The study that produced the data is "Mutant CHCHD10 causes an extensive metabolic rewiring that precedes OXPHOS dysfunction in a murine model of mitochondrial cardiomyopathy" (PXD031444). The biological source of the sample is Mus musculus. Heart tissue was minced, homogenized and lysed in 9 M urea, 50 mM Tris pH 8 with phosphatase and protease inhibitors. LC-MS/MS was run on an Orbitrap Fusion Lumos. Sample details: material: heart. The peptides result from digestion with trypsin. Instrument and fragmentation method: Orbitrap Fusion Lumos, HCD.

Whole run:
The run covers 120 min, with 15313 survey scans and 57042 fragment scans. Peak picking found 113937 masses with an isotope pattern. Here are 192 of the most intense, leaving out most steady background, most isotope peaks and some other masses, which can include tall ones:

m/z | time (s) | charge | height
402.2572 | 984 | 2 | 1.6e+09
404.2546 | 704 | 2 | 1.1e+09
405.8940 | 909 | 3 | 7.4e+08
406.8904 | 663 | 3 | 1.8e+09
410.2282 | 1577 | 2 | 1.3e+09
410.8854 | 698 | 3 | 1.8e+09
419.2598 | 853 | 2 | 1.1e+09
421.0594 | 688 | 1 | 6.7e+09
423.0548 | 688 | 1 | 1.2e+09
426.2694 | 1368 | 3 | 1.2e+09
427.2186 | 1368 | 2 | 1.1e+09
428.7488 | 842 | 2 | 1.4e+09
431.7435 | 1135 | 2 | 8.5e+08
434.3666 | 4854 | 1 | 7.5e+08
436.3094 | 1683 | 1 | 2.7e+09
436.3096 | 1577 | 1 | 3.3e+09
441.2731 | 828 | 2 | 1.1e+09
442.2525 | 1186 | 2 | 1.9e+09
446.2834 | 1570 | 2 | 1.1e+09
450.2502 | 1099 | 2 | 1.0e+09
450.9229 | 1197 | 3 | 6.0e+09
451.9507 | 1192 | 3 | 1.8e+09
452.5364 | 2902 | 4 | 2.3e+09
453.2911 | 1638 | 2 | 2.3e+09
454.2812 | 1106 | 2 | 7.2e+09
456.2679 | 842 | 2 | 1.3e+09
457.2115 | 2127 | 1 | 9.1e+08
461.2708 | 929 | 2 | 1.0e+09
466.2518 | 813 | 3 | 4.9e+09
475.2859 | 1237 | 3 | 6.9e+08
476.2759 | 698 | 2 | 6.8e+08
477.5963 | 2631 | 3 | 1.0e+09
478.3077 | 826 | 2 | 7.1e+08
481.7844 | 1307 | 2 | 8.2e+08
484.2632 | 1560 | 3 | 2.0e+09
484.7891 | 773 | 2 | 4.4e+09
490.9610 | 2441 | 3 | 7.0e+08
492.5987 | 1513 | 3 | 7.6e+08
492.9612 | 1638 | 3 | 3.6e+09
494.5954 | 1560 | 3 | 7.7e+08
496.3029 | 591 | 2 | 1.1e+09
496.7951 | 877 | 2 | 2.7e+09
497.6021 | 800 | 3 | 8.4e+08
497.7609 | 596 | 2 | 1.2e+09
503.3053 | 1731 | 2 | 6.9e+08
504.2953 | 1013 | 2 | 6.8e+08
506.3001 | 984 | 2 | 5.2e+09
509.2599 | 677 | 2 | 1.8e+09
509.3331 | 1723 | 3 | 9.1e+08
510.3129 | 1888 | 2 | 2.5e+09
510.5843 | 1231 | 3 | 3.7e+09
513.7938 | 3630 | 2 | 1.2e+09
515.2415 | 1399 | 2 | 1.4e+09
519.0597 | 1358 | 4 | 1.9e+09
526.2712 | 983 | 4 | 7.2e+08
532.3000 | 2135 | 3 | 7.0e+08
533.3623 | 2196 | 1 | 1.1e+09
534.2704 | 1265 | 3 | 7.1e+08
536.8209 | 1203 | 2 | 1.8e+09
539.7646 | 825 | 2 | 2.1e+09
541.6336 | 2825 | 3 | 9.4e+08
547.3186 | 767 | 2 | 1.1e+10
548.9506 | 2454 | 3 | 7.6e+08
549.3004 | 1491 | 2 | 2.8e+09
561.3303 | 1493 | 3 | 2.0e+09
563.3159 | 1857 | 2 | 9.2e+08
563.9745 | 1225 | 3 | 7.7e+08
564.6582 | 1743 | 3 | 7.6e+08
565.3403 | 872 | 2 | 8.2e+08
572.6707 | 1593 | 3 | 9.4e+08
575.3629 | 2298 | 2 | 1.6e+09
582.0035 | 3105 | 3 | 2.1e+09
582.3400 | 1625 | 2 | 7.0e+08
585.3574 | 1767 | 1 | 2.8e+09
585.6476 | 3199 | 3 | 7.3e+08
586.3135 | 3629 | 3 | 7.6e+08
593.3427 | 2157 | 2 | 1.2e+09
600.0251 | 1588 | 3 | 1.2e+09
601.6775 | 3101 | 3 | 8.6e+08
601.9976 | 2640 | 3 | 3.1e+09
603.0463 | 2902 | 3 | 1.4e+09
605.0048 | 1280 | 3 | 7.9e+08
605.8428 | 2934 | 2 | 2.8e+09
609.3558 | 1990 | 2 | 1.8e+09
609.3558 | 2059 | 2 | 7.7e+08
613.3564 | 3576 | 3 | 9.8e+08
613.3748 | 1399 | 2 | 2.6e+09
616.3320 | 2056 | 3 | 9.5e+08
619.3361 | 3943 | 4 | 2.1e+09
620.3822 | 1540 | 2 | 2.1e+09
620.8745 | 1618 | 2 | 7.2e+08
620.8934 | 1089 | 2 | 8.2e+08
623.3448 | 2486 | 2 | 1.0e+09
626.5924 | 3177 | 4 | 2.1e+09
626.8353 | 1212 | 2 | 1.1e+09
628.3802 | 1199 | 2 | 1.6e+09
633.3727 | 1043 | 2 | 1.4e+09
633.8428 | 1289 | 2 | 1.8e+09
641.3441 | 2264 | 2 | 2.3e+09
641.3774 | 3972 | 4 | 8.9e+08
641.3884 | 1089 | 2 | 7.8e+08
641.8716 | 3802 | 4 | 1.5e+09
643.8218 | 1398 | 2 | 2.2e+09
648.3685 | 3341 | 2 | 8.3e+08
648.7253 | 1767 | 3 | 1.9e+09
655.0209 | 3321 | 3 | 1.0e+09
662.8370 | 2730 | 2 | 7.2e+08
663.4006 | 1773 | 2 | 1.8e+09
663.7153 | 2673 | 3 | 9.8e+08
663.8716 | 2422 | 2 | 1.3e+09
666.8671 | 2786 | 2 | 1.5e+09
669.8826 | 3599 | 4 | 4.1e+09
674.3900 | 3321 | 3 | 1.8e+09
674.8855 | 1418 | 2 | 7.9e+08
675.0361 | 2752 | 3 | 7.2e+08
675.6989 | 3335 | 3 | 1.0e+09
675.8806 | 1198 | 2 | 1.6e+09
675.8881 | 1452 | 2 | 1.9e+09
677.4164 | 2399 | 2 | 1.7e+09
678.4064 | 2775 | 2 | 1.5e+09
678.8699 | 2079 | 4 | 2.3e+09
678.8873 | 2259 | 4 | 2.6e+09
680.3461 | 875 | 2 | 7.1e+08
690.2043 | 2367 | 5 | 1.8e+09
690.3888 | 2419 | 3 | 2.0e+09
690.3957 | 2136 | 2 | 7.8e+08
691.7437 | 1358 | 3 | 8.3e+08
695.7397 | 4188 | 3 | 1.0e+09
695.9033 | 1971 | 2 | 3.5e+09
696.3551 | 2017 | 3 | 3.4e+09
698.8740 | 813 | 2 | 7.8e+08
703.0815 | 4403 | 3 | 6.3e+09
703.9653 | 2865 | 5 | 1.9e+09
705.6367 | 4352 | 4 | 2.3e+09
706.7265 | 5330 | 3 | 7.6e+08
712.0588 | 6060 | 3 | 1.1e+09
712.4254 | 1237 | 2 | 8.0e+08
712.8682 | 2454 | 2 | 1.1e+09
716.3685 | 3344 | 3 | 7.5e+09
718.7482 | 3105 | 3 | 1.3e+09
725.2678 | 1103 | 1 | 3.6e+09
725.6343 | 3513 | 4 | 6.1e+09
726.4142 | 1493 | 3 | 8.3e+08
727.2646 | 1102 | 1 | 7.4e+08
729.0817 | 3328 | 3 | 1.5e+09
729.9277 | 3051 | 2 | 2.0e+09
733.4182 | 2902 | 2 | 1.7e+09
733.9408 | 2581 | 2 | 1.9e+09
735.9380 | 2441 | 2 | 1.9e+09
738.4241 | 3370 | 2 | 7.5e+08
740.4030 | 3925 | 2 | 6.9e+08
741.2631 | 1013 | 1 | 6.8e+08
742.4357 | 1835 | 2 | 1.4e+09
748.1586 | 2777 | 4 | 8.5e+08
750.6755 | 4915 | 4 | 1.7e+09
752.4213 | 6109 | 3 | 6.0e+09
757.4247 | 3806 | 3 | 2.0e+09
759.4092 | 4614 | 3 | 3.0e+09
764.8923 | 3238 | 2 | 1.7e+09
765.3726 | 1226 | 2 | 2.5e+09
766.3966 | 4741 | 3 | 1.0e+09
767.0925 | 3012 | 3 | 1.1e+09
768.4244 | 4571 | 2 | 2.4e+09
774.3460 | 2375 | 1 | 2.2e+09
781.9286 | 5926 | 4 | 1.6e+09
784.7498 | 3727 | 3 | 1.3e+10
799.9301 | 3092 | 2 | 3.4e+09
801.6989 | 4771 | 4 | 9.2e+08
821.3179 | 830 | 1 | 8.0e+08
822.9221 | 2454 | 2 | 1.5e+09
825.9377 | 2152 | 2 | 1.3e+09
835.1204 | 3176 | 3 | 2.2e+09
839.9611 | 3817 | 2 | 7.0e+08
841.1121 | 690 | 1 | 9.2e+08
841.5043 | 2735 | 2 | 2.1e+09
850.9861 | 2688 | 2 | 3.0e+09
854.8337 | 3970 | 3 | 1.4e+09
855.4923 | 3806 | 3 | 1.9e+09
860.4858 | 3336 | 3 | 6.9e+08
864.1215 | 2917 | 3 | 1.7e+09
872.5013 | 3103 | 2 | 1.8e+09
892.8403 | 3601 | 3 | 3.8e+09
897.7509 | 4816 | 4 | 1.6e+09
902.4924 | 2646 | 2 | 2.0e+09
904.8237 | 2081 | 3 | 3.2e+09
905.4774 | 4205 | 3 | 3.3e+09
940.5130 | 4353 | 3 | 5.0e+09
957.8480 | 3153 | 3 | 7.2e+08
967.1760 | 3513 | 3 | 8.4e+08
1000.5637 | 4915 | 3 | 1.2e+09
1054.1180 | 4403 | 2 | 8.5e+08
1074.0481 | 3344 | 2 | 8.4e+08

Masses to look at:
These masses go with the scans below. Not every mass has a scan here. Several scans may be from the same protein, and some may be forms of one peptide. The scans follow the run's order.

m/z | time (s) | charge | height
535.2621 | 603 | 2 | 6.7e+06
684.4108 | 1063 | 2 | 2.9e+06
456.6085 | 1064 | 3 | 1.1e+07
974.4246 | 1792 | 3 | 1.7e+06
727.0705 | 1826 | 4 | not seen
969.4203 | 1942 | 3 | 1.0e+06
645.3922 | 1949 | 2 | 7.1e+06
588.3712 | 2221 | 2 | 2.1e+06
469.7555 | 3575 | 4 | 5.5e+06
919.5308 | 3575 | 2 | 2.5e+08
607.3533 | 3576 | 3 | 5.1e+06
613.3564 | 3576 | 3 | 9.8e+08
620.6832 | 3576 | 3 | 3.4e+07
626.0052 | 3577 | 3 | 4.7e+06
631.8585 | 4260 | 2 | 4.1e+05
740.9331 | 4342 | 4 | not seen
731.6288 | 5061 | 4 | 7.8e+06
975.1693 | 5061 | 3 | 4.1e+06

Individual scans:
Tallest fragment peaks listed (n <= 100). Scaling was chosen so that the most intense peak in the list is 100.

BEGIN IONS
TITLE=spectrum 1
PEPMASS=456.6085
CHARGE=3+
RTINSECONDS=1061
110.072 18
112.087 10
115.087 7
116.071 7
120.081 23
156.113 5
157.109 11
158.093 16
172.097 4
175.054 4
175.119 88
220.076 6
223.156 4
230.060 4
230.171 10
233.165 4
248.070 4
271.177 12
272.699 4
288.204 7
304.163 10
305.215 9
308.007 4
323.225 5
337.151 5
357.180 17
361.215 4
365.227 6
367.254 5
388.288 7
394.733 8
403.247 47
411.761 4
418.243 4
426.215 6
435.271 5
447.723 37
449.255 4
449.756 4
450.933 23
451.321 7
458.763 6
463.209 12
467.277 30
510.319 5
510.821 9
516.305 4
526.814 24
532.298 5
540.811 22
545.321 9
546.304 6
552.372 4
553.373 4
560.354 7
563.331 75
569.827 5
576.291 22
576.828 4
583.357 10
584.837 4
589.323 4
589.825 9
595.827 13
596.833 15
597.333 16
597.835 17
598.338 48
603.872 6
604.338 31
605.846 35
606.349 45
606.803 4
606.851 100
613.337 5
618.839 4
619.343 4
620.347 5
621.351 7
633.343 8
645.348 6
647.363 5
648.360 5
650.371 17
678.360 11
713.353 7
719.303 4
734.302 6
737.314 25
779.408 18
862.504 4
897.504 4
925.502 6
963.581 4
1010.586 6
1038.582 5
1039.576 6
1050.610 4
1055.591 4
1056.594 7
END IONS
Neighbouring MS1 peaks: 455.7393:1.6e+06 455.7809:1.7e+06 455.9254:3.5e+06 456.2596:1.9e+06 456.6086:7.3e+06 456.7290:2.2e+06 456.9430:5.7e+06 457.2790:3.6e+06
Sequence: RK[TMTpro]TDQFLR (prob. 0.99)
Ion assignments:
- y1, 175.119
- y2, 288.204
- y3, 435.271
- y4, 563.331
- y5, 678.360
- y6, 779.408
- b4^2, 403.247
- b5^2, 467.277
- b6^2, 540.811
- y1-18, 157.109
- y1-17, 158.093
- y2-17, 271.177
- y3-17, 418.243
- y4-18, 545.321
- y4-17, 546.304
- b4-17^2, 394.733
- b5-17^2, 458.763
- b6-17^2, 532.298
- p-17^3, 450.933
- imm. R-17, 112.087
- imm. F, 120.081
- whole tag, 305.215

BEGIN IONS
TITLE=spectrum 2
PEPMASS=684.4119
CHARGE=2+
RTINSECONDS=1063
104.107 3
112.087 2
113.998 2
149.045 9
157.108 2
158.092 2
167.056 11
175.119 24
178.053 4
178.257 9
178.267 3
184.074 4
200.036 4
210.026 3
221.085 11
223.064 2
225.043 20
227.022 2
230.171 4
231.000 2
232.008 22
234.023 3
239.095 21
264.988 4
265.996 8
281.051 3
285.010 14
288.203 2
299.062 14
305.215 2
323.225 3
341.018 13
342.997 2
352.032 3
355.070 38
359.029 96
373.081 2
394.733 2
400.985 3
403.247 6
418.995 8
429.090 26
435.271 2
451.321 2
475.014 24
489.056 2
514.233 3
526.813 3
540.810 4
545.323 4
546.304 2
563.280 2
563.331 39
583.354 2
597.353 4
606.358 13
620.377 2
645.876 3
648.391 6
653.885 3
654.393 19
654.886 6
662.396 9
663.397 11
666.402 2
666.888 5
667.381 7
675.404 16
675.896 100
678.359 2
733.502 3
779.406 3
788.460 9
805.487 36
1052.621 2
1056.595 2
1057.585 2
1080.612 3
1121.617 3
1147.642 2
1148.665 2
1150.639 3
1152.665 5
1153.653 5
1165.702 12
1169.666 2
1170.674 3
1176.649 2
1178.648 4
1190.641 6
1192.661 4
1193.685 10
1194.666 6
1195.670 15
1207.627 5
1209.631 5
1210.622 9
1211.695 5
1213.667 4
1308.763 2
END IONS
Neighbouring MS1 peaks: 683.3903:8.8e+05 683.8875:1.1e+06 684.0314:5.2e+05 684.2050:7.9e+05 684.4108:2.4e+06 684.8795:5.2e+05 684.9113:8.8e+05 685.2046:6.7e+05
Same neutral mass as scan 1, at another charge and at about the same time. Shared peaks include that scan's b4^2, b6^2, y1, y2, y3, y4, y5 and y6.
Sequence: RK[TMTpro]TDQFLR (prob. 0.99)
Ion assignments:
- y1, 175.119
- y2, 288.203
- y3, 435.271
- y4, 563.331
- y5, 678.359
- y6, 779.406
- y7^2, 606.358
- b4, 805.487
- b4^2, 403.247
- b6, 1080.612
- b6^2, 540.810
- b7^2, 597.353
- y1-18, 157.108
- y1-17, 158.092
- y4-18, 545.323
- y4-17, 546.304
- b4-17, 788.460
- b4-17^2, 394.733
- a6, 1052.621
- p-18^2, 675.404
- p-17^2, 675.896
- imm. R-17, 112.087
- whole tag, 305.215

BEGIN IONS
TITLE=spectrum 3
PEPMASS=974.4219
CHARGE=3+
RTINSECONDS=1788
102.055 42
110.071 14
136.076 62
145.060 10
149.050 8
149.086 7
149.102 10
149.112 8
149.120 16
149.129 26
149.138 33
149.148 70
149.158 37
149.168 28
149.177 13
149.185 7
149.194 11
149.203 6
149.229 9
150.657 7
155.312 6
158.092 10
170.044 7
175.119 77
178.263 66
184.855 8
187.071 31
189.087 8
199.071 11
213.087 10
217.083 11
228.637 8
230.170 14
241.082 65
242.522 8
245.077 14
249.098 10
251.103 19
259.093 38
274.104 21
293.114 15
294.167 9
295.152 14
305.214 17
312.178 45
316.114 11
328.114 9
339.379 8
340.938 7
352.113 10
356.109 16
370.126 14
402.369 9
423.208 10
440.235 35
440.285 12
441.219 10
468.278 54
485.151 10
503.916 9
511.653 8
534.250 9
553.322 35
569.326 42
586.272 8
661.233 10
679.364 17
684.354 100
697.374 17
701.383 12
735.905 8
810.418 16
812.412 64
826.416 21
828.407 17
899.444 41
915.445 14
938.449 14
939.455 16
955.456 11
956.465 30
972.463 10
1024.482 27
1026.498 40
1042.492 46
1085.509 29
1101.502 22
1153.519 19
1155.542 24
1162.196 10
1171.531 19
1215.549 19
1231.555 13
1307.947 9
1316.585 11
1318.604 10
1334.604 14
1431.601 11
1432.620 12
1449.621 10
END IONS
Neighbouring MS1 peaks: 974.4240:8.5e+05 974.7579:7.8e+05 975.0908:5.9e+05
Sequence: none found

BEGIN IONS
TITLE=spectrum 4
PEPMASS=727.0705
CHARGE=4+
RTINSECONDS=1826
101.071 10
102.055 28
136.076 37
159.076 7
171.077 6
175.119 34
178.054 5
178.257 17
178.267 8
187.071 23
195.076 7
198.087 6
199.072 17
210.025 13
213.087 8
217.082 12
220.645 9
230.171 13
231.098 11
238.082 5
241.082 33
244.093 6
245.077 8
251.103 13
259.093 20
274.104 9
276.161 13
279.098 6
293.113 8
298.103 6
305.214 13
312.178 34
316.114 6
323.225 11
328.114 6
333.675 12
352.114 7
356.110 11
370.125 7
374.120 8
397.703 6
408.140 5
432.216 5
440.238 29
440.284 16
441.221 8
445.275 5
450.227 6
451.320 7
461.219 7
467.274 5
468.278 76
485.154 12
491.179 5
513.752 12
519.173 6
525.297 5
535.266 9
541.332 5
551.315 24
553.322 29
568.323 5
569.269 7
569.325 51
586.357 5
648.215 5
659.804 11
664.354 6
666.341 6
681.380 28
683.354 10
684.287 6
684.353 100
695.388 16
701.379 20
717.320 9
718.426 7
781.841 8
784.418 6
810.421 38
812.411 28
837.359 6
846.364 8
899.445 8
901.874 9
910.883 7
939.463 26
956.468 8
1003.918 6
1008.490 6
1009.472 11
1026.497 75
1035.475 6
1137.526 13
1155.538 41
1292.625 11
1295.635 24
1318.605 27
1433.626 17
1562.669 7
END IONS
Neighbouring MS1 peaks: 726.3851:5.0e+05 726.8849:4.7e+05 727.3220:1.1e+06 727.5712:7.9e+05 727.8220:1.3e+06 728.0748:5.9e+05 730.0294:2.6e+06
Sequence: [TMTpro]-YTDQSGEEEEDYESEEQLQHR (prob. 0.99)
Ion assignments:
- y1, 175.119
- y2, 312.178
- y3, 440.238
- y4, 553.322
- y5, 681.380
- y6, 810.421
- y7, 939.463
- y8, 1026.497
- y8^2, 513.752
- y9, 1155.538
- y10, 1318.605
- y10^2, 659.804
- y11, 1433.626
- y11^2, 717.320
- y12, 1562.669
- y12^2, 781.841
- y13^2, 846.364
- y14^2, 910.883
- y16^2, 1003.918
- b1, 468.278
- b2, 569.325
- b3, 684.353
- b4, 812.411
- b5, 899.445
- b6, 956.468
- y5-17, 664.354
- y8-18, 1008.490
- y8-17, 1009.472
- y9-18, 1137.526
- y9-18^2, 569.269
- y13-18^2, 837.359
- y14-18^2, 901.874
- b2-18, 551.315
- b3-18, 666.341
- a1, 440.284
- a2, 541.332
- a4, 784.418
- GE-28 internal, 159.076
- GE internal, 187.071
- TD-18 internal, 199.072
- TD internal, 217.082
- EE-28 internal, 231.098
- EE-18 internal, 241.082
- DQ internal, 244.093
- ED internal, 245.077
- DY-28 internal, 251.103
- EE internal, 259.093
- SGE internal, 274.104
- DY internal, 279.098
- YE internal, 293.113
- GEE-18 internal, 298.103
- GEE internal, 316.114
- EED-18 internal, 356.110
- EED internal, 374.120
- EDY internal, 408.140
- imm. Q, 101.071
- imm. E, 102.055
- imm. Y, 136.076
- whole tag, 305.214

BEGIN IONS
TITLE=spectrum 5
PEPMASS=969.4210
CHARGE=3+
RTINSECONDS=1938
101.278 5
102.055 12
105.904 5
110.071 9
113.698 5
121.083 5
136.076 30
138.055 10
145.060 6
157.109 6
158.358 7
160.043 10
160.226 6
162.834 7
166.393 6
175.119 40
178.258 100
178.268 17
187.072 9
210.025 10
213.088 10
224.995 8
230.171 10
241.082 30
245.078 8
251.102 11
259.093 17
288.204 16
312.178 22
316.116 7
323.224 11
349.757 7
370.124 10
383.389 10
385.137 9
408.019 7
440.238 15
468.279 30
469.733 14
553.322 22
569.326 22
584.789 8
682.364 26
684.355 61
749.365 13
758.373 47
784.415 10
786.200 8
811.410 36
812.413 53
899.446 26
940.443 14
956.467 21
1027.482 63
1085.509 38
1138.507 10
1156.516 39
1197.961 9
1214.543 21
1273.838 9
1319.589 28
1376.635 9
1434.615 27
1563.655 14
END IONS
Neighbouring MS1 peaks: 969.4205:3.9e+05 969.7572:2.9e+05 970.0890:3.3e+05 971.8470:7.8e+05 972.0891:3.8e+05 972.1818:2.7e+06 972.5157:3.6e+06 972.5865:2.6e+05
Relative to scan 4, this peptide measures about 0.99 Da heavier. Recurring here: scan 4's b3, b4, b5, b6, y1, y2, y3 and y4. Moved by the same mass: that scan's y5 to 682.364, y6 to 811.410, y7 to 940.443, y8 to 1027.482, y9 to 1156.516.
Sequence: [TMTpro]-YTDQSGEEEEDYESEEQ[Deamidated]LQHR (prob. 0.99)
Ion assignments:
- y1, 175.119
- y2, 312.178
- y3, 440.238
- y4, 553.322
- y5, 682.364
- y6, 811.410
- y7, 940.443
- y8, 1027.482
- y9, 1156.516
- y10, 1319.589
- y11, 1434.615
- y12, 1563.655
- b1, 468.279
- b2, 569.326
- b3, 684.355
- b4, 812.413
- b5, 899.446
- b6, 956.467
- b7, 1085.509
- b8, 1214.543
- y1-18, 157.109
- y9-18, 1138.507
- a4, 784.415
- SG internal, 145.060
- GE internal, 187.072
- EE-18 internal, 241.082
- ED internal, 245.078
- EE internal, 259.093
- GEE internal, 316.116
- imm. E, 102.055
- imm. H, 110.071
- imm. Y, 136.076

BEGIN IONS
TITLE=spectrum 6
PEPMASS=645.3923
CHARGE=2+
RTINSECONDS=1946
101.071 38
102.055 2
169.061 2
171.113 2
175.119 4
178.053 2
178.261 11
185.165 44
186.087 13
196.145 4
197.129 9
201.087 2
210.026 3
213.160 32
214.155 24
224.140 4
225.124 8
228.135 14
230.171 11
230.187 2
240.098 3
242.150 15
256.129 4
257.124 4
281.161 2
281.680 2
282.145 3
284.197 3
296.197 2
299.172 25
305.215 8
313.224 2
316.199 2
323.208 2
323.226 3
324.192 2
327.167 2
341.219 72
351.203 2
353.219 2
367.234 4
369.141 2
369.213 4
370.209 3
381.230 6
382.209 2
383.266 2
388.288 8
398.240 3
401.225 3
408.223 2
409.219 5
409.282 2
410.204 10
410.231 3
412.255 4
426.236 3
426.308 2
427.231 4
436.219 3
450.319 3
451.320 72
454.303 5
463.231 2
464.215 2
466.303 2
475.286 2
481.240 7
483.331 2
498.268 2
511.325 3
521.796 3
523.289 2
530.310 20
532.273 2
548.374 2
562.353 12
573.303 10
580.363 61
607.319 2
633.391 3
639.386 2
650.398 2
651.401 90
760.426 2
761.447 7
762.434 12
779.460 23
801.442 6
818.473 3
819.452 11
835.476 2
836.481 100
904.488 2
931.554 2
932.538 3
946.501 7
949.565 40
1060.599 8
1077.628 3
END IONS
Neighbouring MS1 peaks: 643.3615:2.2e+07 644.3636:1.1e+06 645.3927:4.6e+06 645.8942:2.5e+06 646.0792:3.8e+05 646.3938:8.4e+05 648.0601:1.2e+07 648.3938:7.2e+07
Sequence: LVQLGQAEK[TMTpro] (prob. 0.99)
Ion assignments:
- y1, 451.320
- y2, 580.363
- y3, 651.401
- y4, 779.460
- y5, 836.481
- y6, 949.565
- y6^2, 475.286
- y7, 1077.628
- b2, 213.160
- b3, 341.219
- b4, 454.303
- b5, 511.325
- b6, 639.386
- y2-18, 562.353
- y3-18, 633.391
- y4-18, 761.447
- y4-17, 762.434
- y4-18^2, 381.230
- y5-18, 818.473
- y5-17, 819.452
- y5-17^2, 410.231
- y6-18, 931.554
- y6-17, 932.538
- y7-17, 1060.599
- y7-18^2, 530.310
- b3-18, 323.208
- b3-17, 324.192
- a2, 185.165
- a3, 313.224
- a4, 426.308
- a5, 483.331
- LG internal, 171.113
- GQ internal, 186.087
- AE internal, 201.087
- QL-28 internal, 214.155
- VQ internal, 228.135
- QL internal, 242.150
- GQA internal, 257.124
- QLG internal, 299.172
- LGQA internal, 370.209
- VQLG internal, 398.240
- QLGQ internal, 427.231
- imm. Q, 101.071
- imm. E, 102.055
- whole tag, 305.215

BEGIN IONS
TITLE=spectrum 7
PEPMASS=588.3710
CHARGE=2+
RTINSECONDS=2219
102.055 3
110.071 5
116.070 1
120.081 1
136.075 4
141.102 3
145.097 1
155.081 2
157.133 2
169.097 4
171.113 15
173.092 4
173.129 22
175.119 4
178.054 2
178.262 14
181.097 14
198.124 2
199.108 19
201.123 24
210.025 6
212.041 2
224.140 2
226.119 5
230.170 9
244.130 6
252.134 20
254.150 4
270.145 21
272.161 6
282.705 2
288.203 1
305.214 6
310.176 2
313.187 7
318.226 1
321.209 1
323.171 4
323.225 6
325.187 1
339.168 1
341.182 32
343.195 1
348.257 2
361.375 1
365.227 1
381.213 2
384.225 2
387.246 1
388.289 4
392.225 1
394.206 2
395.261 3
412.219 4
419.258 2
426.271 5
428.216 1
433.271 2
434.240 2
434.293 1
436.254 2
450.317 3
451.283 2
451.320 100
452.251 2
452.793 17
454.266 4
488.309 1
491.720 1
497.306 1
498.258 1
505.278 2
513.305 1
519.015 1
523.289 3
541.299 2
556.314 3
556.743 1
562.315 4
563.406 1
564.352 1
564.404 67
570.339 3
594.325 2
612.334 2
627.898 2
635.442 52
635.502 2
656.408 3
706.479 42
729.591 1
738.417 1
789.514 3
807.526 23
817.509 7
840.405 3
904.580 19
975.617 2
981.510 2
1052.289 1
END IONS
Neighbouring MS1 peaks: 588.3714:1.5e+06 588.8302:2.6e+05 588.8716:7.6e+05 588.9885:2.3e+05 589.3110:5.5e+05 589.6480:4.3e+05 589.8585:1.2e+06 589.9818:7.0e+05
Sequence: SLAPTAAIK[TMTpro] (prob. 0.99)
Ion assignments:
- y1, 451.320
- y2, 564.404
- y3, 635.442
- y4, 706.479
- y5, 807.526
- y6, 904.580
- y6^2, 452.793
- y7, 975.617
- y7^2, 488.309
- b2, 201.123
- b3, 272.161
- b6, 541.299
- b7, 612.334
- y1-17, 434.293
- y5-18, 789.514
- y5-18^2, 395.261
- b3-18, 254.150
- b5-18, 452.251
- b6-18, 523.289
- b7-18, 594.325
- a2, 173.129
- a6, 513.305
- AP-28 internal, 141.102
- TA-28 internal, 145.097
- TA-18 internal, 155.081
- AP internal, 169.097
- PT-28 internal, 171.113
- TA internal, 173.092
- PT-18 internal, 181.097
- PT internal, 199.108
- TAA-18 internal, 226.119
- TAA internal, 244.130
- APT-18 internal, 252.134
- APT internal, 270.145
- APTA internal, 341.182
- PTAAI internal, 454.266
- whole tag, 305.214

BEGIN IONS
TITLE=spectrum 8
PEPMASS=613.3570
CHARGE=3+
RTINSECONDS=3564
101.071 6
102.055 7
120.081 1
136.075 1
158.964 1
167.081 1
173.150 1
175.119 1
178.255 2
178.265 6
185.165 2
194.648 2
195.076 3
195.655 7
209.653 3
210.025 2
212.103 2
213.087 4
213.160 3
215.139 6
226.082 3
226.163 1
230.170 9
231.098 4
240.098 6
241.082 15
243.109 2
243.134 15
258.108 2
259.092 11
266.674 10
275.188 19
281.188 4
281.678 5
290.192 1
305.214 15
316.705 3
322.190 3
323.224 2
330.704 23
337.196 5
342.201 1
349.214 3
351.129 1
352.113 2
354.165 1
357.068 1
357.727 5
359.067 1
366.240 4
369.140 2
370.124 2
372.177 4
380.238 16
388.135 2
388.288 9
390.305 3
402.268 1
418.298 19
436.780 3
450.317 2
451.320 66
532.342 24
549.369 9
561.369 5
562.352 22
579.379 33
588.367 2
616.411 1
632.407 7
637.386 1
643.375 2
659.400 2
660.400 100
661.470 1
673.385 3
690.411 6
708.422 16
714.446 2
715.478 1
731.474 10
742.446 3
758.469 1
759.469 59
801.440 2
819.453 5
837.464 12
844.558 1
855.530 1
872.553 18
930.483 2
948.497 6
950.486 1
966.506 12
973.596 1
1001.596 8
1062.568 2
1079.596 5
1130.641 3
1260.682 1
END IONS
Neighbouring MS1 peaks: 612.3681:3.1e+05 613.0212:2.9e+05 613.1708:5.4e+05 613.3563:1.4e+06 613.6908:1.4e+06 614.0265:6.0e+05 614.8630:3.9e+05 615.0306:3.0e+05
Sequence: [TMTpro]-LNQVLEEEQK[TMTpro] (prob. 0.99)
Ion assignments:
- y1, 451.320
- y1^2, 226.163
- y2, 579.379
- y2^2, 290.192
- y3, 708.422
- y4, 837.464
- y5, 966.506
- y6, 1079.596
- b1, 418.298
- b2, 532.342
- b3, 660.400
- b4, 759.469
- b5, 872.553
- b6, 1001.596
- b7, 1130.641
- y2-18, 561.369
- y2-17, 562.352
- y2-17^2, 281.678
- y3-18, 690.411
- y4-18, 819.453
- y5-18, 948.497
- y6-17, 1062.568
- b3-17, 643.375
- b4-17, 742.446
- b5-17, 855.530
- a1, 390.305
- a3, 632.407
- a4, 731.474
- a5, 844.558
- a6, 973.596
- VL-28 internal, 185.165
- VL internal, 213.160
- LE-28 internal, 215.139
- EE-28 internal, 231.098
- EQ-18 internal, 240.098
- EE-18 internal, 241.082
- NQ internal, 243.109
- LE internal, 243.134
- EQ internal, 258.108
- EE internal, 259.092
- VLE internal, 342.201
- LEE-18 internal, 354.165
- EEE-18 internal, 370.124
- LEE internal, 372.177
- EEE internal, 388.135
- imm. Q, 101.071
- imm. E, 102.055
- whole tag, 305.214

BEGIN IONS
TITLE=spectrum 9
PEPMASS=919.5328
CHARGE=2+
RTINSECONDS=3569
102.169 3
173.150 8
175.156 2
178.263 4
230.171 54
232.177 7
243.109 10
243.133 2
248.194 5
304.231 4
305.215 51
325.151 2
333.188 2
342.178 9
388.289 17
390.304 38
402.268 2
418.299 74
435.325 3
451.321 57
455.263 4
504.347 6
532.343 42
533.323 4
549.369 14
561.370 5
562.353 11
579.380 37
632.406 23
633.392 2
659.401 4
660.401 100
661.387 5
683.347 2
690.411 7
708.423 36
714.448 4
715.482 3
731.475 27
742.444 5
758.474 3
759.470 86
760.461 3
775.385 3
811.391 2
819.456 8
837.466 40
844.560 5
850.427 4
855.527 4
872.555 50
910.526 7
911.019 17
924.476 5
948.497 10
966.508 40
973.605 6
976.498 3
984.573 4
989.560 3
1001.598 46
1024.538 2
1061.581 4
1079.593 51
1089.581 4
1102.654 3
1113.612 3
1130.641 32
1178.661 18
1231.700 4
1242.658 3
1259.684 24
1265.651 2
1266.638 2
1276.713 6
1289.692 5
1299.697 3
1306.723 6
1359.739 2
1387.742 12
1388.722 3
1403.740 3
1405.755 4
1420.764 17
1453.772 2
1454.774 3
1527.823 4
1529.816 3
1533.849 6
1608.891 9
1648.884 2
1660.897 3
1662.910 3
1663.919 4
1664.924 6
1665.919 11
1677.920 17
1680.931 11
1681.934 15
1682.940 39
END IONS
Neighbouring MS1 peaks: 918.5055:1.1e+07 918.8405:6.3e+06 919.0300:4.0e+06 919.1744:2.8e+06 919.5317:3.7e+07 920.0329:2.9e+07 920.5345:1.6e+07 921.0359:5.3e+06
Same neutral mass as scan 8, at another charge and at about the same time. Recurring here: scan 8's b6, b7, y1, y2, y3, y4, y5 and y6.
Sequence: [TMTpro]-LNQVLEEEQK[TMTpro] (prob. 0.99)
Ion assignments:
- y1, 451.321
- y2, 579.380
- y3, 708.423
- y4, 837.466
- y5, 966.508
- y6, 1079.593
- y7, 1178.661
- y8, 1306.723
- y9, 1420.764
- b1, 418.299
- b2, 532.343
- b3, 660.401
- b4, 759.470
- b5, 872.555
- b6, 1001.598
- b7, 1130.641
- b8, 1259.684
- b9, 1387.742
- y2-18, 561.370
- y2-17, 562.353
- y3-18, 690.411
- y4-18, 819.456
- y5-18, 948.497
- y6-18, 1061.581
- y8-17, 1289.692
- y9-17, 1403.740
- b4-17, 742.444
- b5-17, 855.527
- b6-17, 984.573
- b7-17, 1113.612
- b8-17, 1242.658
- a1, 390.304
- a2, 504.347
- a3, 632.406
- a4, 731.475
- a5, 844.560
- a6, 973.605
- a9, 1359.739
- p-18^2, 910.526
- p-17^2, 911.019
- NQ internal, 243.109
- LE internal, 243.133
- NQV internal, 342.178
- NQVL internal, 455.263
- whole tag, 305.215

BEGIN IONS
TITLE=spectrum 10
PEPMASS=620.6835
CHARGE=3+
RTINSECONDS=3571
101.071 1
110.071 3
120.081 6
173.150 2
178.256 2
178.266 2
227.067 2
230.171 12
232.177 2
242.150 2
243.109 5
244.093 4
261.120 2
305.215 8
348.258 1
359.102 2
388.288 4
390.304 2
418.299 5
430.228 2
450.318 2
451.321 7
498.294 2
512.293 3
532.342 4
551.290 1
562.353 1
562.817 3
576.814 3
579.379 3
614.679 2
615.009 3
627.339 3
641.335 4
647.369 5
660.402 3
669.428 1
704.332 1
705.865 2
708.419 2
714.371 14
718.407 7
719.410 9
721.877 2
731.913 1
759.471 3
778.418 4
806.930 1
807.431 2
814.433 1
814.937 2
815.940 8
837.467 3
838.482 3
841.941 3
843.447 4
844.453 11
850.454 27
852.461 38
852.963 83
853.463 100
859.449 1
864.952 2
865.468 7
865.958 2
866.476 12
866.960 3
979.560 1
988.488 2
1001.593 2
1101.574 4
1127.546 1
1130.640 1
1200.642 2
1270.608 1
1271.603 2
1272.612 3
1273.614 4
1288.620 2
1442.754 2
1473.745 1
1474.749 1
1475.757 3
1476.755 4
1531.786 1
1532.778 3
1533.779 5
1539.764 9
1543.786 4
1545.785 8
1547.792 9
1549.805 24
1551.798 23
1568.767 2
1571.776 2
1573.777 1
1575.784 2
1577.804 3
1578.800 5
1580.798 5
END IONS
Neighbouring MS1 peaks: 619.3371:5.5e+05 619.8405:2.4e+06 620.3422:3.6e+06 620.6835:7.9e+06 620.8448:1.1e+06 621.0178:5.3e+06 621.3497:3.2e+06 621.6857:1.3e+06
Sequence: [TMTpro]-LNQVLEEEQK[TMTpro] + a sodium ion in place of a proton (+21.982 Da) (site open) (prob. 0.40); or another sequence or form (prob. 0.60)
Ion assignments:
- y1, 451.321
- y2, 579.379
- y3, 708.419
- y4, 859.449
- y4^2, 430.228
- y5, 988.488
- y6, 1101.574
- y6^2, 551.290
- y7, 1200.642
- y9, 1442.754
- y9^2, 721.877
- b1, 418.299
- b2, 532.342
- b3, 660.402
- b4, 759.471
- b6, 1001.593
- y2-17, 562.353
- a1, 390.304
- p-18^3, 614.679
- p-17^3, 615.009
- imm. Q, 101.071
- whole tag, 305.215

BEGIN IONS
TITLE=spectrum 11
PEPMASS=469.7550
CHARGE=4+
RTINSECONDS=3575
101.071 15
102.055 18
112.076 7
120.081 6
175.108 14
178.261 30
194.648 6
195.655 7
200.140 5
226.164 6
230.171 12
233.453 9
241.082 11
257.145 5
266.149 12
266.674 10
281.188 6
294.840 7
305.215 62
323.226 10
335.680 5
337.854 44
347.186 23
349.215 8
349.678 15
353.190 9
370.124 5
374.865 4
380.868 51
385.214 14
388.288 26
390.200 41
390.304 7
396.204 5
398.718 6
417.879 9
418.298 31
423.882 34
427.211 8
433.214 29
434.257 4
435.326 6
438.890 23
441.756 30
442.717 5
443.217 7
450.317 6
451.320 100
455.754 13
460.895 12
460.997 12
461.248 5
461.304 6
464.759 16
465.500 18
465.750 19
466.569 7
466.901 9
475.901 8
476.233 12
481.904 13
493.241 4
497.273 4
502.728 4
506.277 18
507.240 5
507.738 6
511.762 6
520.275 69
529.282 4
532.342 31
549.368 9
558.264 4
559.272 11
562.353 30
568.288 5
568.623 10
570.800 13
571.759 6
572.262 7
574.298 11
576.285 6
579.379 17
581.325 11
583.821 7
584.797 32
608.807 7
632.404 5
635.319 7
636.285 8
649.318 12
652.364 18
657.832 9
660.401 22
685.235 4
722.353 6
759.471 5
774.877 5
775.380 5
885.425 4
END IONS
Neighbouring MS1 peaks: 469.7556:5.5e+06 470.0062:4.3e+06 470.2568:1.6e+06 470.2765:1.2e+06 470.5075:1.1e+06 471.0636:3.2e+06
Against scan 9, the neutral mass is about 37.94 Da heavier. Shared peaks include that scan's b1, b2, b3, b4, y1 and y2.
Sequence: [TMTpro]-LNQVLEEEQK[TMTpro] and a calcium ion in place of two protons (+37.947 Da), position not fixed by the fragments (prob. 0.90)
Ion assignments:
- y1, 451.320
- y1^2, 226.164
- y2, 579.379
- y5^2, 502.728
- y6^2, 559.272
- y7^2, 608.807
- b1, 418.298
- b2, 532.342
- b3, 660.401
- b4, 759.471
- y2-17, 562.353
- a1, 390.304
- a3, 632.404
- p-17^4, 465.500
- imm. Q, 101.071
- imm. E, 102.055
- whole tag, 305.215
- p-17^4 isotope, 465.750

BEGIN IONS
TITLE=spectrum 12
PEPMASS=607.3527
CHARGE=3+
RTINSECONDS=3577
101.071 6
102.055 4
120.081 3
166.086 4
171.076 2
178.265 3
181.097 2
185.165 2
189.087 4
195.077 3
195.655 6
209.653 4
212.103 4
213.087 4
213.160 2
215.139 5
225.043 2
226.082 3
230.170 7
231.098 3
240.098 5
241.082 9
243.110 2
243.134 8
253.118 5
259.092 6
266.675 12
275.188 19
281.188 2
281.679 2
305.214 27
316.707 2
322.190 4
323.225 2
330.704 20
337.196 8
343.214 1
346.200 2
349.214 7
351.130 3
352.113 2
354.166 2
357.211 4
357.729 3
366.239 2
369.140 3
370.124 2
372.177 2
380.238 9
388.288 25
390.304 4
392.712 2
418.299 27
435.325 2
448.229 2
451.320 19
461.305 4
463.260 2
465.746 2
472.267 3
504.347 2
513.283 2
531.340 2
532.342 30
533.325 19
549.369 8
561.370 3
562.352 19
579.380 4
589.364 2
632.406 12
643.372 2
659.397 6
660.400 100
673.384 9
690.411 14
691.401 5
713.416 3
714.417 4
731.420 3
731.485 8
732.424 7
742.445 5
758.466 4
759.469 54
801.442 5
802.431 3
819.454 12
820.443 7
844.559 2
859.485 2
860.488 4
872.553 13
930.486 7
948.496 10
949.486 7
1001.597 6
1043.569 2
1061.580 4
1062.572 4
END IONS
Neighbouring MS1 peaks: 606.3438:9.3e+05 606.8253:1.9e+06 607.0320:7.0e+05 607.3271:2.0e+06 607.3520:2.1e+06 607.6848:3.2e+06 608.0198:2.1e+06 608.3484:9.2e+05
Relative to scan 8, this peptide measures about 18.01 Da lighter. The peaks in common include that scan's b1, b2, b3, b4, b5, b6, y1 and y2. Shifted by that mass: scan 8's y3 to 690.411, y4 to 819.454, y5 to 948.496, y6 to 1061.580.
Sequence: [TMTpro]-LNQVLEEE[Dehydrated]QK[TMTpro] (prob. 0.85); or another sequence or form (prob. 0.15)
Ion assignments:
- y1, 451.320
- y2, 579.380
- y3, 690.411
- y4, 819.454
- y5, 948.496
- y6, 1061.580
- b1, 418.299
- b2, 532.342
- b3, 660.400
- b4, 759.469
- b5, 872.553
- b6, 1001.597
- y2-18, 561.370
- y2-17, 562.352
- y2-17^2, 281.679
- y3-17, 673.384
- y3-17^2, 337.196
- y4-18, 801.442
- y4-17, 802.431
- y5-18, 930.486
- y5-18^2, 465.746
- y6-18, 1043.569
- b3-17, 643.372
- b4-17, 742.445
- a1, 390.304
- a2, 504.347
- a3, 632.406
- a5, 844.559
- VL-28 internal, 185.165
- E[Dehydrated]Q-28 internal, 212.103
- EE[Dehydrated]-28 internal, 213.087
- VL internal, 213.160
- LE-28 internal, 215.139
- EE-28 internal, 231.098
- E[Dehydrated]Q internal, 240.098
- EE[Dehydrated] internal, 241.082
- NQ internal, 243.110
- LE internal, 243.134
- EE internal, 259.092
- EE[Dehydrated]Q-18 internal, 351.130
- EEE[Dehydrated]-18 internal, 352.113
- LEE-18 internal, 354.166
- EE[Dehydrated]Q internal, 369.140
- EEE[Dehydrated] internal, 370.124
- LEE internal, 372.177
- imm. Q, 101.071
- imm. E, 102.055
- whole tag, 305.214

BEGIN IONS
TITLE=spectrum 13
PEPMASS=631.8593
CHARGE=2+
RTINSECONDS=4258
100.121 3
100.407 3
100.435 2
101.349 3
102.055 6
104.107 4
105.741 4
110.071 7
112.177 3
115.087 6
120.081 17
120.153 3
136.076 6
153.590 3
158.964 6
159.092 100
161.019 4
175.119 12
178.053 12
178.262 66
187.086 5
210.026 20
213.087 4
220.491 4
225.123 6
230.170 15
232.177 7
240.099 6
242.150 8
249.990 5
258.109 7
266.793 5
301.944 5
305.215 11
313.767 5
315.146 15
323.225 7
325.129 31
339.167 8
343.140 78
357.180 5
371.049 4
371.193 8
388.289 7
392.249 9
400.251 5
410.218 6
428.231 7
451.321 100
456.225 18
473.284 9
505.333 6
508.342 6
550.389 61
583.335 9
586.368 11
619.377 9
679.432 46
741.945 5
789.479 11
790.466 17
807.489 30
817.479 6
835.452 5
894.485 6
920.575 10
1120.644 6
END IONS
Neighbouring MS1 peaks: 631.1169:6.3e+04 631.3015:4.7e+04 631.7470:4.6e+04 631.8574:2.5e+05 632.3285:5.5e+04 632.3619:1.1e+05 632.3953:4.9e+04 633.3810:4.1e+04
Sequence: [Acetyl]-LHYQEVK[TMTpro] (prob. 0.55); or another sequence or form (prob. 0.45)
Ion assignments:
- y1, 451.321
- y2, 550.389
- y3, 679.432
- y4, 807.489
- b3, 456.225
- y4-18, 789.479
- y4-17, 790.466
- a3, 428.231
- QEV-18 internal, 339.167
- QEV internal, 357.180
- imm. E, 102.055
- imm. H, 110.071
- imm. Y, 136.076
- whole tag, 305.215

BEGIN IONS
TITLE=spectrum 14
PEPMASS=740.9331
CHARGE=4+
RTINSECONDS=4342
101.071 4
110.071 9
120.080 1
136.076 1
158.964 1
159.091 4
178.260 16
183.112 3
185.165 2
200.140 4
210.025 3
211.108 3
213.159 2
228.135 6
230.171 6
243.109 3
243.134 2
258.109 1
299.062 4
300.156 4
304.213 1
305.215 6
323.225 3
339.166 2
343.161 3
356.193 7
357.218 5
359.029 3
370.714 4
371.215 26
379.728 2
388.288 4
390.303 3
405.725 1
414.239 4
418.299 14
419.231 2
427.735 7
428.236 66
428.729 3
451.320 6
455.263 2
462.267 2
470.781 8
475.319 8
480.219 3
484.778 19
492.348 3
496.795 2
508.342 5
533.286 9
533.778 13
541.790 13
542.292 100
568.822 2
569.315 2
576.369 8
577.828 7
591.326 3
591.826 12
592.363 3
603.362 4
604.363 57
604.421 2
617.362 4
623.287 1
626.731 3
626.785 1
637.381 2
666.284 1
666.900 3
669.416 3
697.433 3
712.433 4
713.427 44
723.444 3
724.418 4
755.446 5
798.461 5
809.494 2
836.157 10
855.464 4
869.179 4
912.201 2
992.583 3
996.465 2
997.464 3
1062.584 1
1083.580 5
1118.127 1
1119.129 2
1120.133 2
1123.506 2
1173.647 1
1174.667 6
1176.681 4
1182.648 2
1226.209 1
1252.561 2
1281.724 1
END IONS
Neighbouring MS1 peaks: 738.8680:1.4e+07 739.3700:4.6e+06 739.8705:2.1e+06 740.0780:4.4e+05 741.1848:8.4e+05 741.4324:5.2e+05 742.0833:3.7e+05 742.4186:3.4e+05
Sequence: LNQVLEEEQK[TMTpro]LVQLGQAEK[TMTpro]R (prob. 0.90)
Ion assignments:
- y2^2, 304.213
- y6, 992.583
- y6^2, 496.795
- y8^2, 617.362
- y9^2, 666.900
- y10^2, 723.444
- y11^3, 626.731
- y12^3, 669.416
- y13^3, 712.433
- y14^3, 755.446
- y15^3, 798.461
- y16^3, 836.157
- y17^3, 869.179
- b2, 228.135
- b3, 356.193
- b4, 455.263
- b2-17, 211.108
- b3-17, 339.166
- a2, 200.140
- imm. Q, 101.071
- whole tag, 305.215

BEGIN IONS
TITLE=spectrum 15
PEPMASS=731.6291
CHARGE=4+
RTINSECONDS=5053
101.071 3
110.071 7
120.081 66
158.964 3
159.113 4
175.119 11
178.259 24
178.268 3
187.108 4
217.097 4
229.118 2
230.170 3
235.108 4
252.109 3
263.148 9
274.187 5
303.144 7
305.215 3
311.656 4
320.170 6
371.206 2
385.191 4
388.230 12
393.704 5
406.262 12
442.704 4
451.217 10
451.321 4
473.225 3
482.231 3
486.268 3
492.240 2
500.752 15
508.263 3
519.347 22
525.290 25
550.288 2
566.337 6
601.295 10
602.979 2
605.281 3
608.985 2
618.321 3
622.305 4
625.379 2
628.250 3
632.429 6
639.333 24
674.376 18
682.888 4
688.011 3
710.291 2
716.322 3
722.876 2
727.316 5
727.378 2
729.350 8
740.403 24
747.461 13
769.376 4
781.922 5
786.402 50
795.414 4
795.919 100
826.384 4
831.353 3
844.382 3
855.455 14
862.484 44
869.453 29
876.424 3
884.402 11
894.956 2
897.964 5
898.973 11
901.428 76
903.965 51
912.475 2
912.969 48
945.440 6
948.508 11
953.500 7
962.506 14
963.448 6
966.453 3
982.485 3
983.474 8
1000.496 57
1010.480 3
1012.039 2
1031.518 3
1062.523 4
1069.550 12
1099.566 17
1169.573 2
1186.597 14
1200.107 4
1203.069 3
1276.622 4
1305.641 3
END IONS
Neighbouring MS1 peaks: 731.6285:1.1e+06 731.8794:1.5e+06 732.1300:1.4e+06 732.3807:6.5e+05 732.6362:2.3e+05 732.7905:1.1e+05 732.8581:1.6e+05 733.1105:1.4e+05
Sequence: [TMTpro]-TILDDLRTDDQFSVVDFNHNVR (prob. 0.99)
Ion assignments:
- y1, 175.119
- y2, 274.187
- y3, 388.230
- y4, 525.290
- y4^2, 263.148
- y5, 639.333
- y5^2, 320.170
- y6, 786.402
- y6^2, 393.704
- y7, 901.428
- y7^2, 451.217
- y8, 1000.496
- y8^2, 500.752
- y9, 1099.566
- y9^2, 550.288
- y10, 1186.597
- y17^2, 1031.518
- y17^3, 688.011
- y20^2, 1203.069
- b1, 406.262
- b2, 519.347
- b3, 632.429
- b4, 747.461
- b5, 862.484
- b7^2, 566.337
- b9^2, 674.376
- b11^2, 795.919
- b12^2, 869.453
- b13^2, 912.969
- b14^2, 962.506
- b15^2, 1012.039
- b16^2, 1069.550
- b18^2, 1200.107
- y3-17, 371.206
- y4-17, 508.263
- y5-17, 622.305
- y5-17^2, 311.656
- y6-17, 769.376
- y6-17^2, 385.191
- y7-17, 884.402
- y7-17^2, 442.704
- y8-18, 982.485
- y8-17, 983.474
- y8-17^2, 492.240
- y10-17, 1169.573
- y16-17^2, 966.453
- b13-18^2, 903.965
- b14-18^2, 953.500
- p-17^4, 727.378
- SV-28 internal, 159.113
- SV internal, 187.108
- FS-18 internal, 217.097
- LD internal, 229.118
- FS internal, 235.108
- NH internal, 252.109
- DLRT internal, 486.268
- imm. Q, 101.071
- imm. H, 110.071
- imm. F, 120.081
- whole tag, 305.215

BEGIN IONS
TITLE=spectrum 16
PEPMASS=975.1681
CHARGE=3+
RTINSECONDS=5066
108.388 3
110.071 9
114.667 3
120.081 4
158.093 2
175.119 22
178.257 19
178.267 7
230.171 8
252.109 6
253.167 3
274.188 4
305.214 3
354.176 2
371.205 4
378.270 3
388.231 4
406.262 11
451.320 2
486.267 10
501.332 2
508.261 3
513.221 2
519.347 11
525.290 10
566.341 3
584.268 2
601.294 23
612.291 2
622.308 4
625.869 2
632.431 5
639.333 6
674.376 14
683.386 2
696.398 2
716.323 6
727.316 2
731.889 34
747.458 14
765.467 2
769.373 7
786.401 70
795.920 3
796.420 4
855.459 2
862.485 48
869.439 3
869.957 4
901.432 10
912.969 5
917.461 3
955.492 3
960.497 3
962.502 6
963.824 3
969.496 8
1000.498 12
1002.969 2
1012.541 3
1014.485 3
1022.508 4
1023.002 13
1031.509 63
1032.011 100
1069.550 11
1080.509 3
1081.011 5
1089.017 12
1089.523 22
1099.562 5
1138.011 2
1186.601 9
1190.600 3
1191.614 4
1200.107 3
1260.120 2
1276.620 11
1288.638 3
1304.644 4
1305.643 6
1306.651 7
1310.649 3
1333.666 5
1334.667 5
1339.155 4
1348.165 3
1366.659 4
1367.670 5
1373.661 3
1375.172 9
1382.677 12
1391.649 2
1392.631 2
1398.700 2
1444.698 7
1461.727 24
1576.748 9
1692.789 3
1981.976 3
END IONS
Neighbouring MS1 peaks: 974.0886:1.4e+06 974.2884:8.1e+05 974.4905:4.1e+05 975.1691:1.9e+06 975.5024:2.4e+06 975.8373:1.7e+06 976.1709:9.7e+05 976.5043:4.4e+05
Same neutral mass as scan 15, at another charge and at about the same time. The peaks in common include that scan's y4, y5, y6, y7, y8, y9, y10 and y17^2.
Sequence: [TMTpro]-TILDDLRTDDQFSVVDFNHNVR (prob. 0.99)
Ion assignments:
- y1, 175.119
- y2, 274.188
- y3, 388.231
- y4, 525.290
- y5, 639.333
- y6, 786.401
- y7, 901.432
- y8, 1000.498
- y9, 1099.562
- y10, 1186.601
- y11, 1333.666
- y12, 1461.727
- y13, 1576.748
- y17^2, 1031.509
- y18^2, 1089.017
- b1, 406.262
- b2, 519.347
- b3, 632.431
- b4, 747.458
- b5, 862.485
- b7^2, 566.341
- b9^2, 674.376
- b10^2, 731.889
- b11^2, 795.920
- b13^2, 912.969
- b14^2, 962.502
- b16^2, 1069.550
- b18^2, 1200.107
- y1-17, 158.093
- y3-17, 371.205
- y4-17, 508.261
- y5-17, 622.308
- y6-17, 769.373
- y12-17, 1444.698
- y17-18^2, 1022.508
- y17-17^2, 1023.002
- y18-17^2, 1080.509
- b2-18, 501.332
- b19-17^2, 1260.120
- a1, 378.270
- p-17^3, 969.496
- NH internal, 252.109
- DLRT internal, 486.267
- FNHN internal, 513.221
- imm. H, 110.071
- imm. F, 120.081
- whole tag, 305.214
- b11^2 isotope, 796.420
- y17^2 isotope, 1032.011
- y18-17^2 isotope, 1081.011
- y18^2 isotope, 1089.523
- y11 isotope, 1334.667

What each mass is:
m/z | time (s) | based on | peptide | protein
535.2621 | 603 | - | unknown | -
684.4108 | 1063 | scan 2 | RK[TMTpro]TDQFLR | Coq9
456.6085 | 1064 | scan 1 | RK[TMTpro]TDQFLR | Coq9
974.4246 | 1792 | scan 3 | unknown | -
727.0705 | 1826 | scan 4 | [TMTpro]-YTDQSGEEEEDYESEEQLQHR | Coq9
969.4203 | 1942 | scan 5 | [TMTpro]-YTDQSGEEEEDYESEEQ[Deamidated]LQHR | Coq9
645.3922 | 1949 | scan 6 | LVQLGQAEK[TMTpro] | Coq9
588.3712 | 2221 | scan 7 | SLAPTAAIK[TMTpro] | Itih2
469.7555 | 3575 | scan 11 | [TMTpro]-LNQVLEEEQK[TMTpro], carrying a calcium ion in place of two protons (+37.947 Da) at an undetermined site | Coq9
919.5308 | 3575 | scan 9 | [TMTpro]-LNQVLEEEQK[TMTpro] | Coq9
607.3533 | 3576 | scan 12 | [TMTpro]-LNQVLEEE[Dehydrated]QK[TMTpro] | Coq9
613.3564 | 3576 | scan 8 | [TMTpro]-LNQVLEEEQK[TMTpro] | Coq9
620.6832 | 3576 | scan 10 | [TMTpro]-LNQVLEEEQK[TMTpro] and a sodium ion in place of a proton (+21.982 Da), position not fixed by the fragments (only a guess) | Coq9, if the peptide is right
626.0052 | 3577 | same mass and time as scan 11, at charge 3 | [TMTpro]-LNQVLEEEQK[TMTpro] with a calcium ion in place of two protons (+37.947 Da) (unlocalised) | Coq9
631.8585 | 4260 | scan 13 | [Acetyl]-LHYQEVK[TMTpro] (uncertain) | Itih2, if the peptide is right
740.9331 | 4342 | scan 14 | LNQVLEEEQK[TMTpro]LVQLGQAEK[TMTpro]R | Coq9
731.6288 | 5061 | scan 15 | [TMTpro]-TILDDLRTDDQFSVVDFNHNVR | Itih2
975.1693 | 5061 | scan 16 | [TMTpro]-TILDDLRTDDQFSVVDFNHNVR | Itih2

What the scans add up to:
- Scans 1, 2, 4, 5, 6, 8, 9, 11, 12 and 14: 5 peptides of Ubiquinone biosynthesis protein COQ9, mitochondrial (Coq9, Q8K1Z0). These scans cover residues 77-97 and 152-178 of its 313 residues. Scan 10 may belong here too.
- Scans 7, 15 and 16: 2 peptides of Inter-alpha-trypsin inhibitor heavy chain H2 (Itih2, Q61703). These scans cover residues 335-356 and 597-605 of its 946 residues. Scan 13 may belong here too.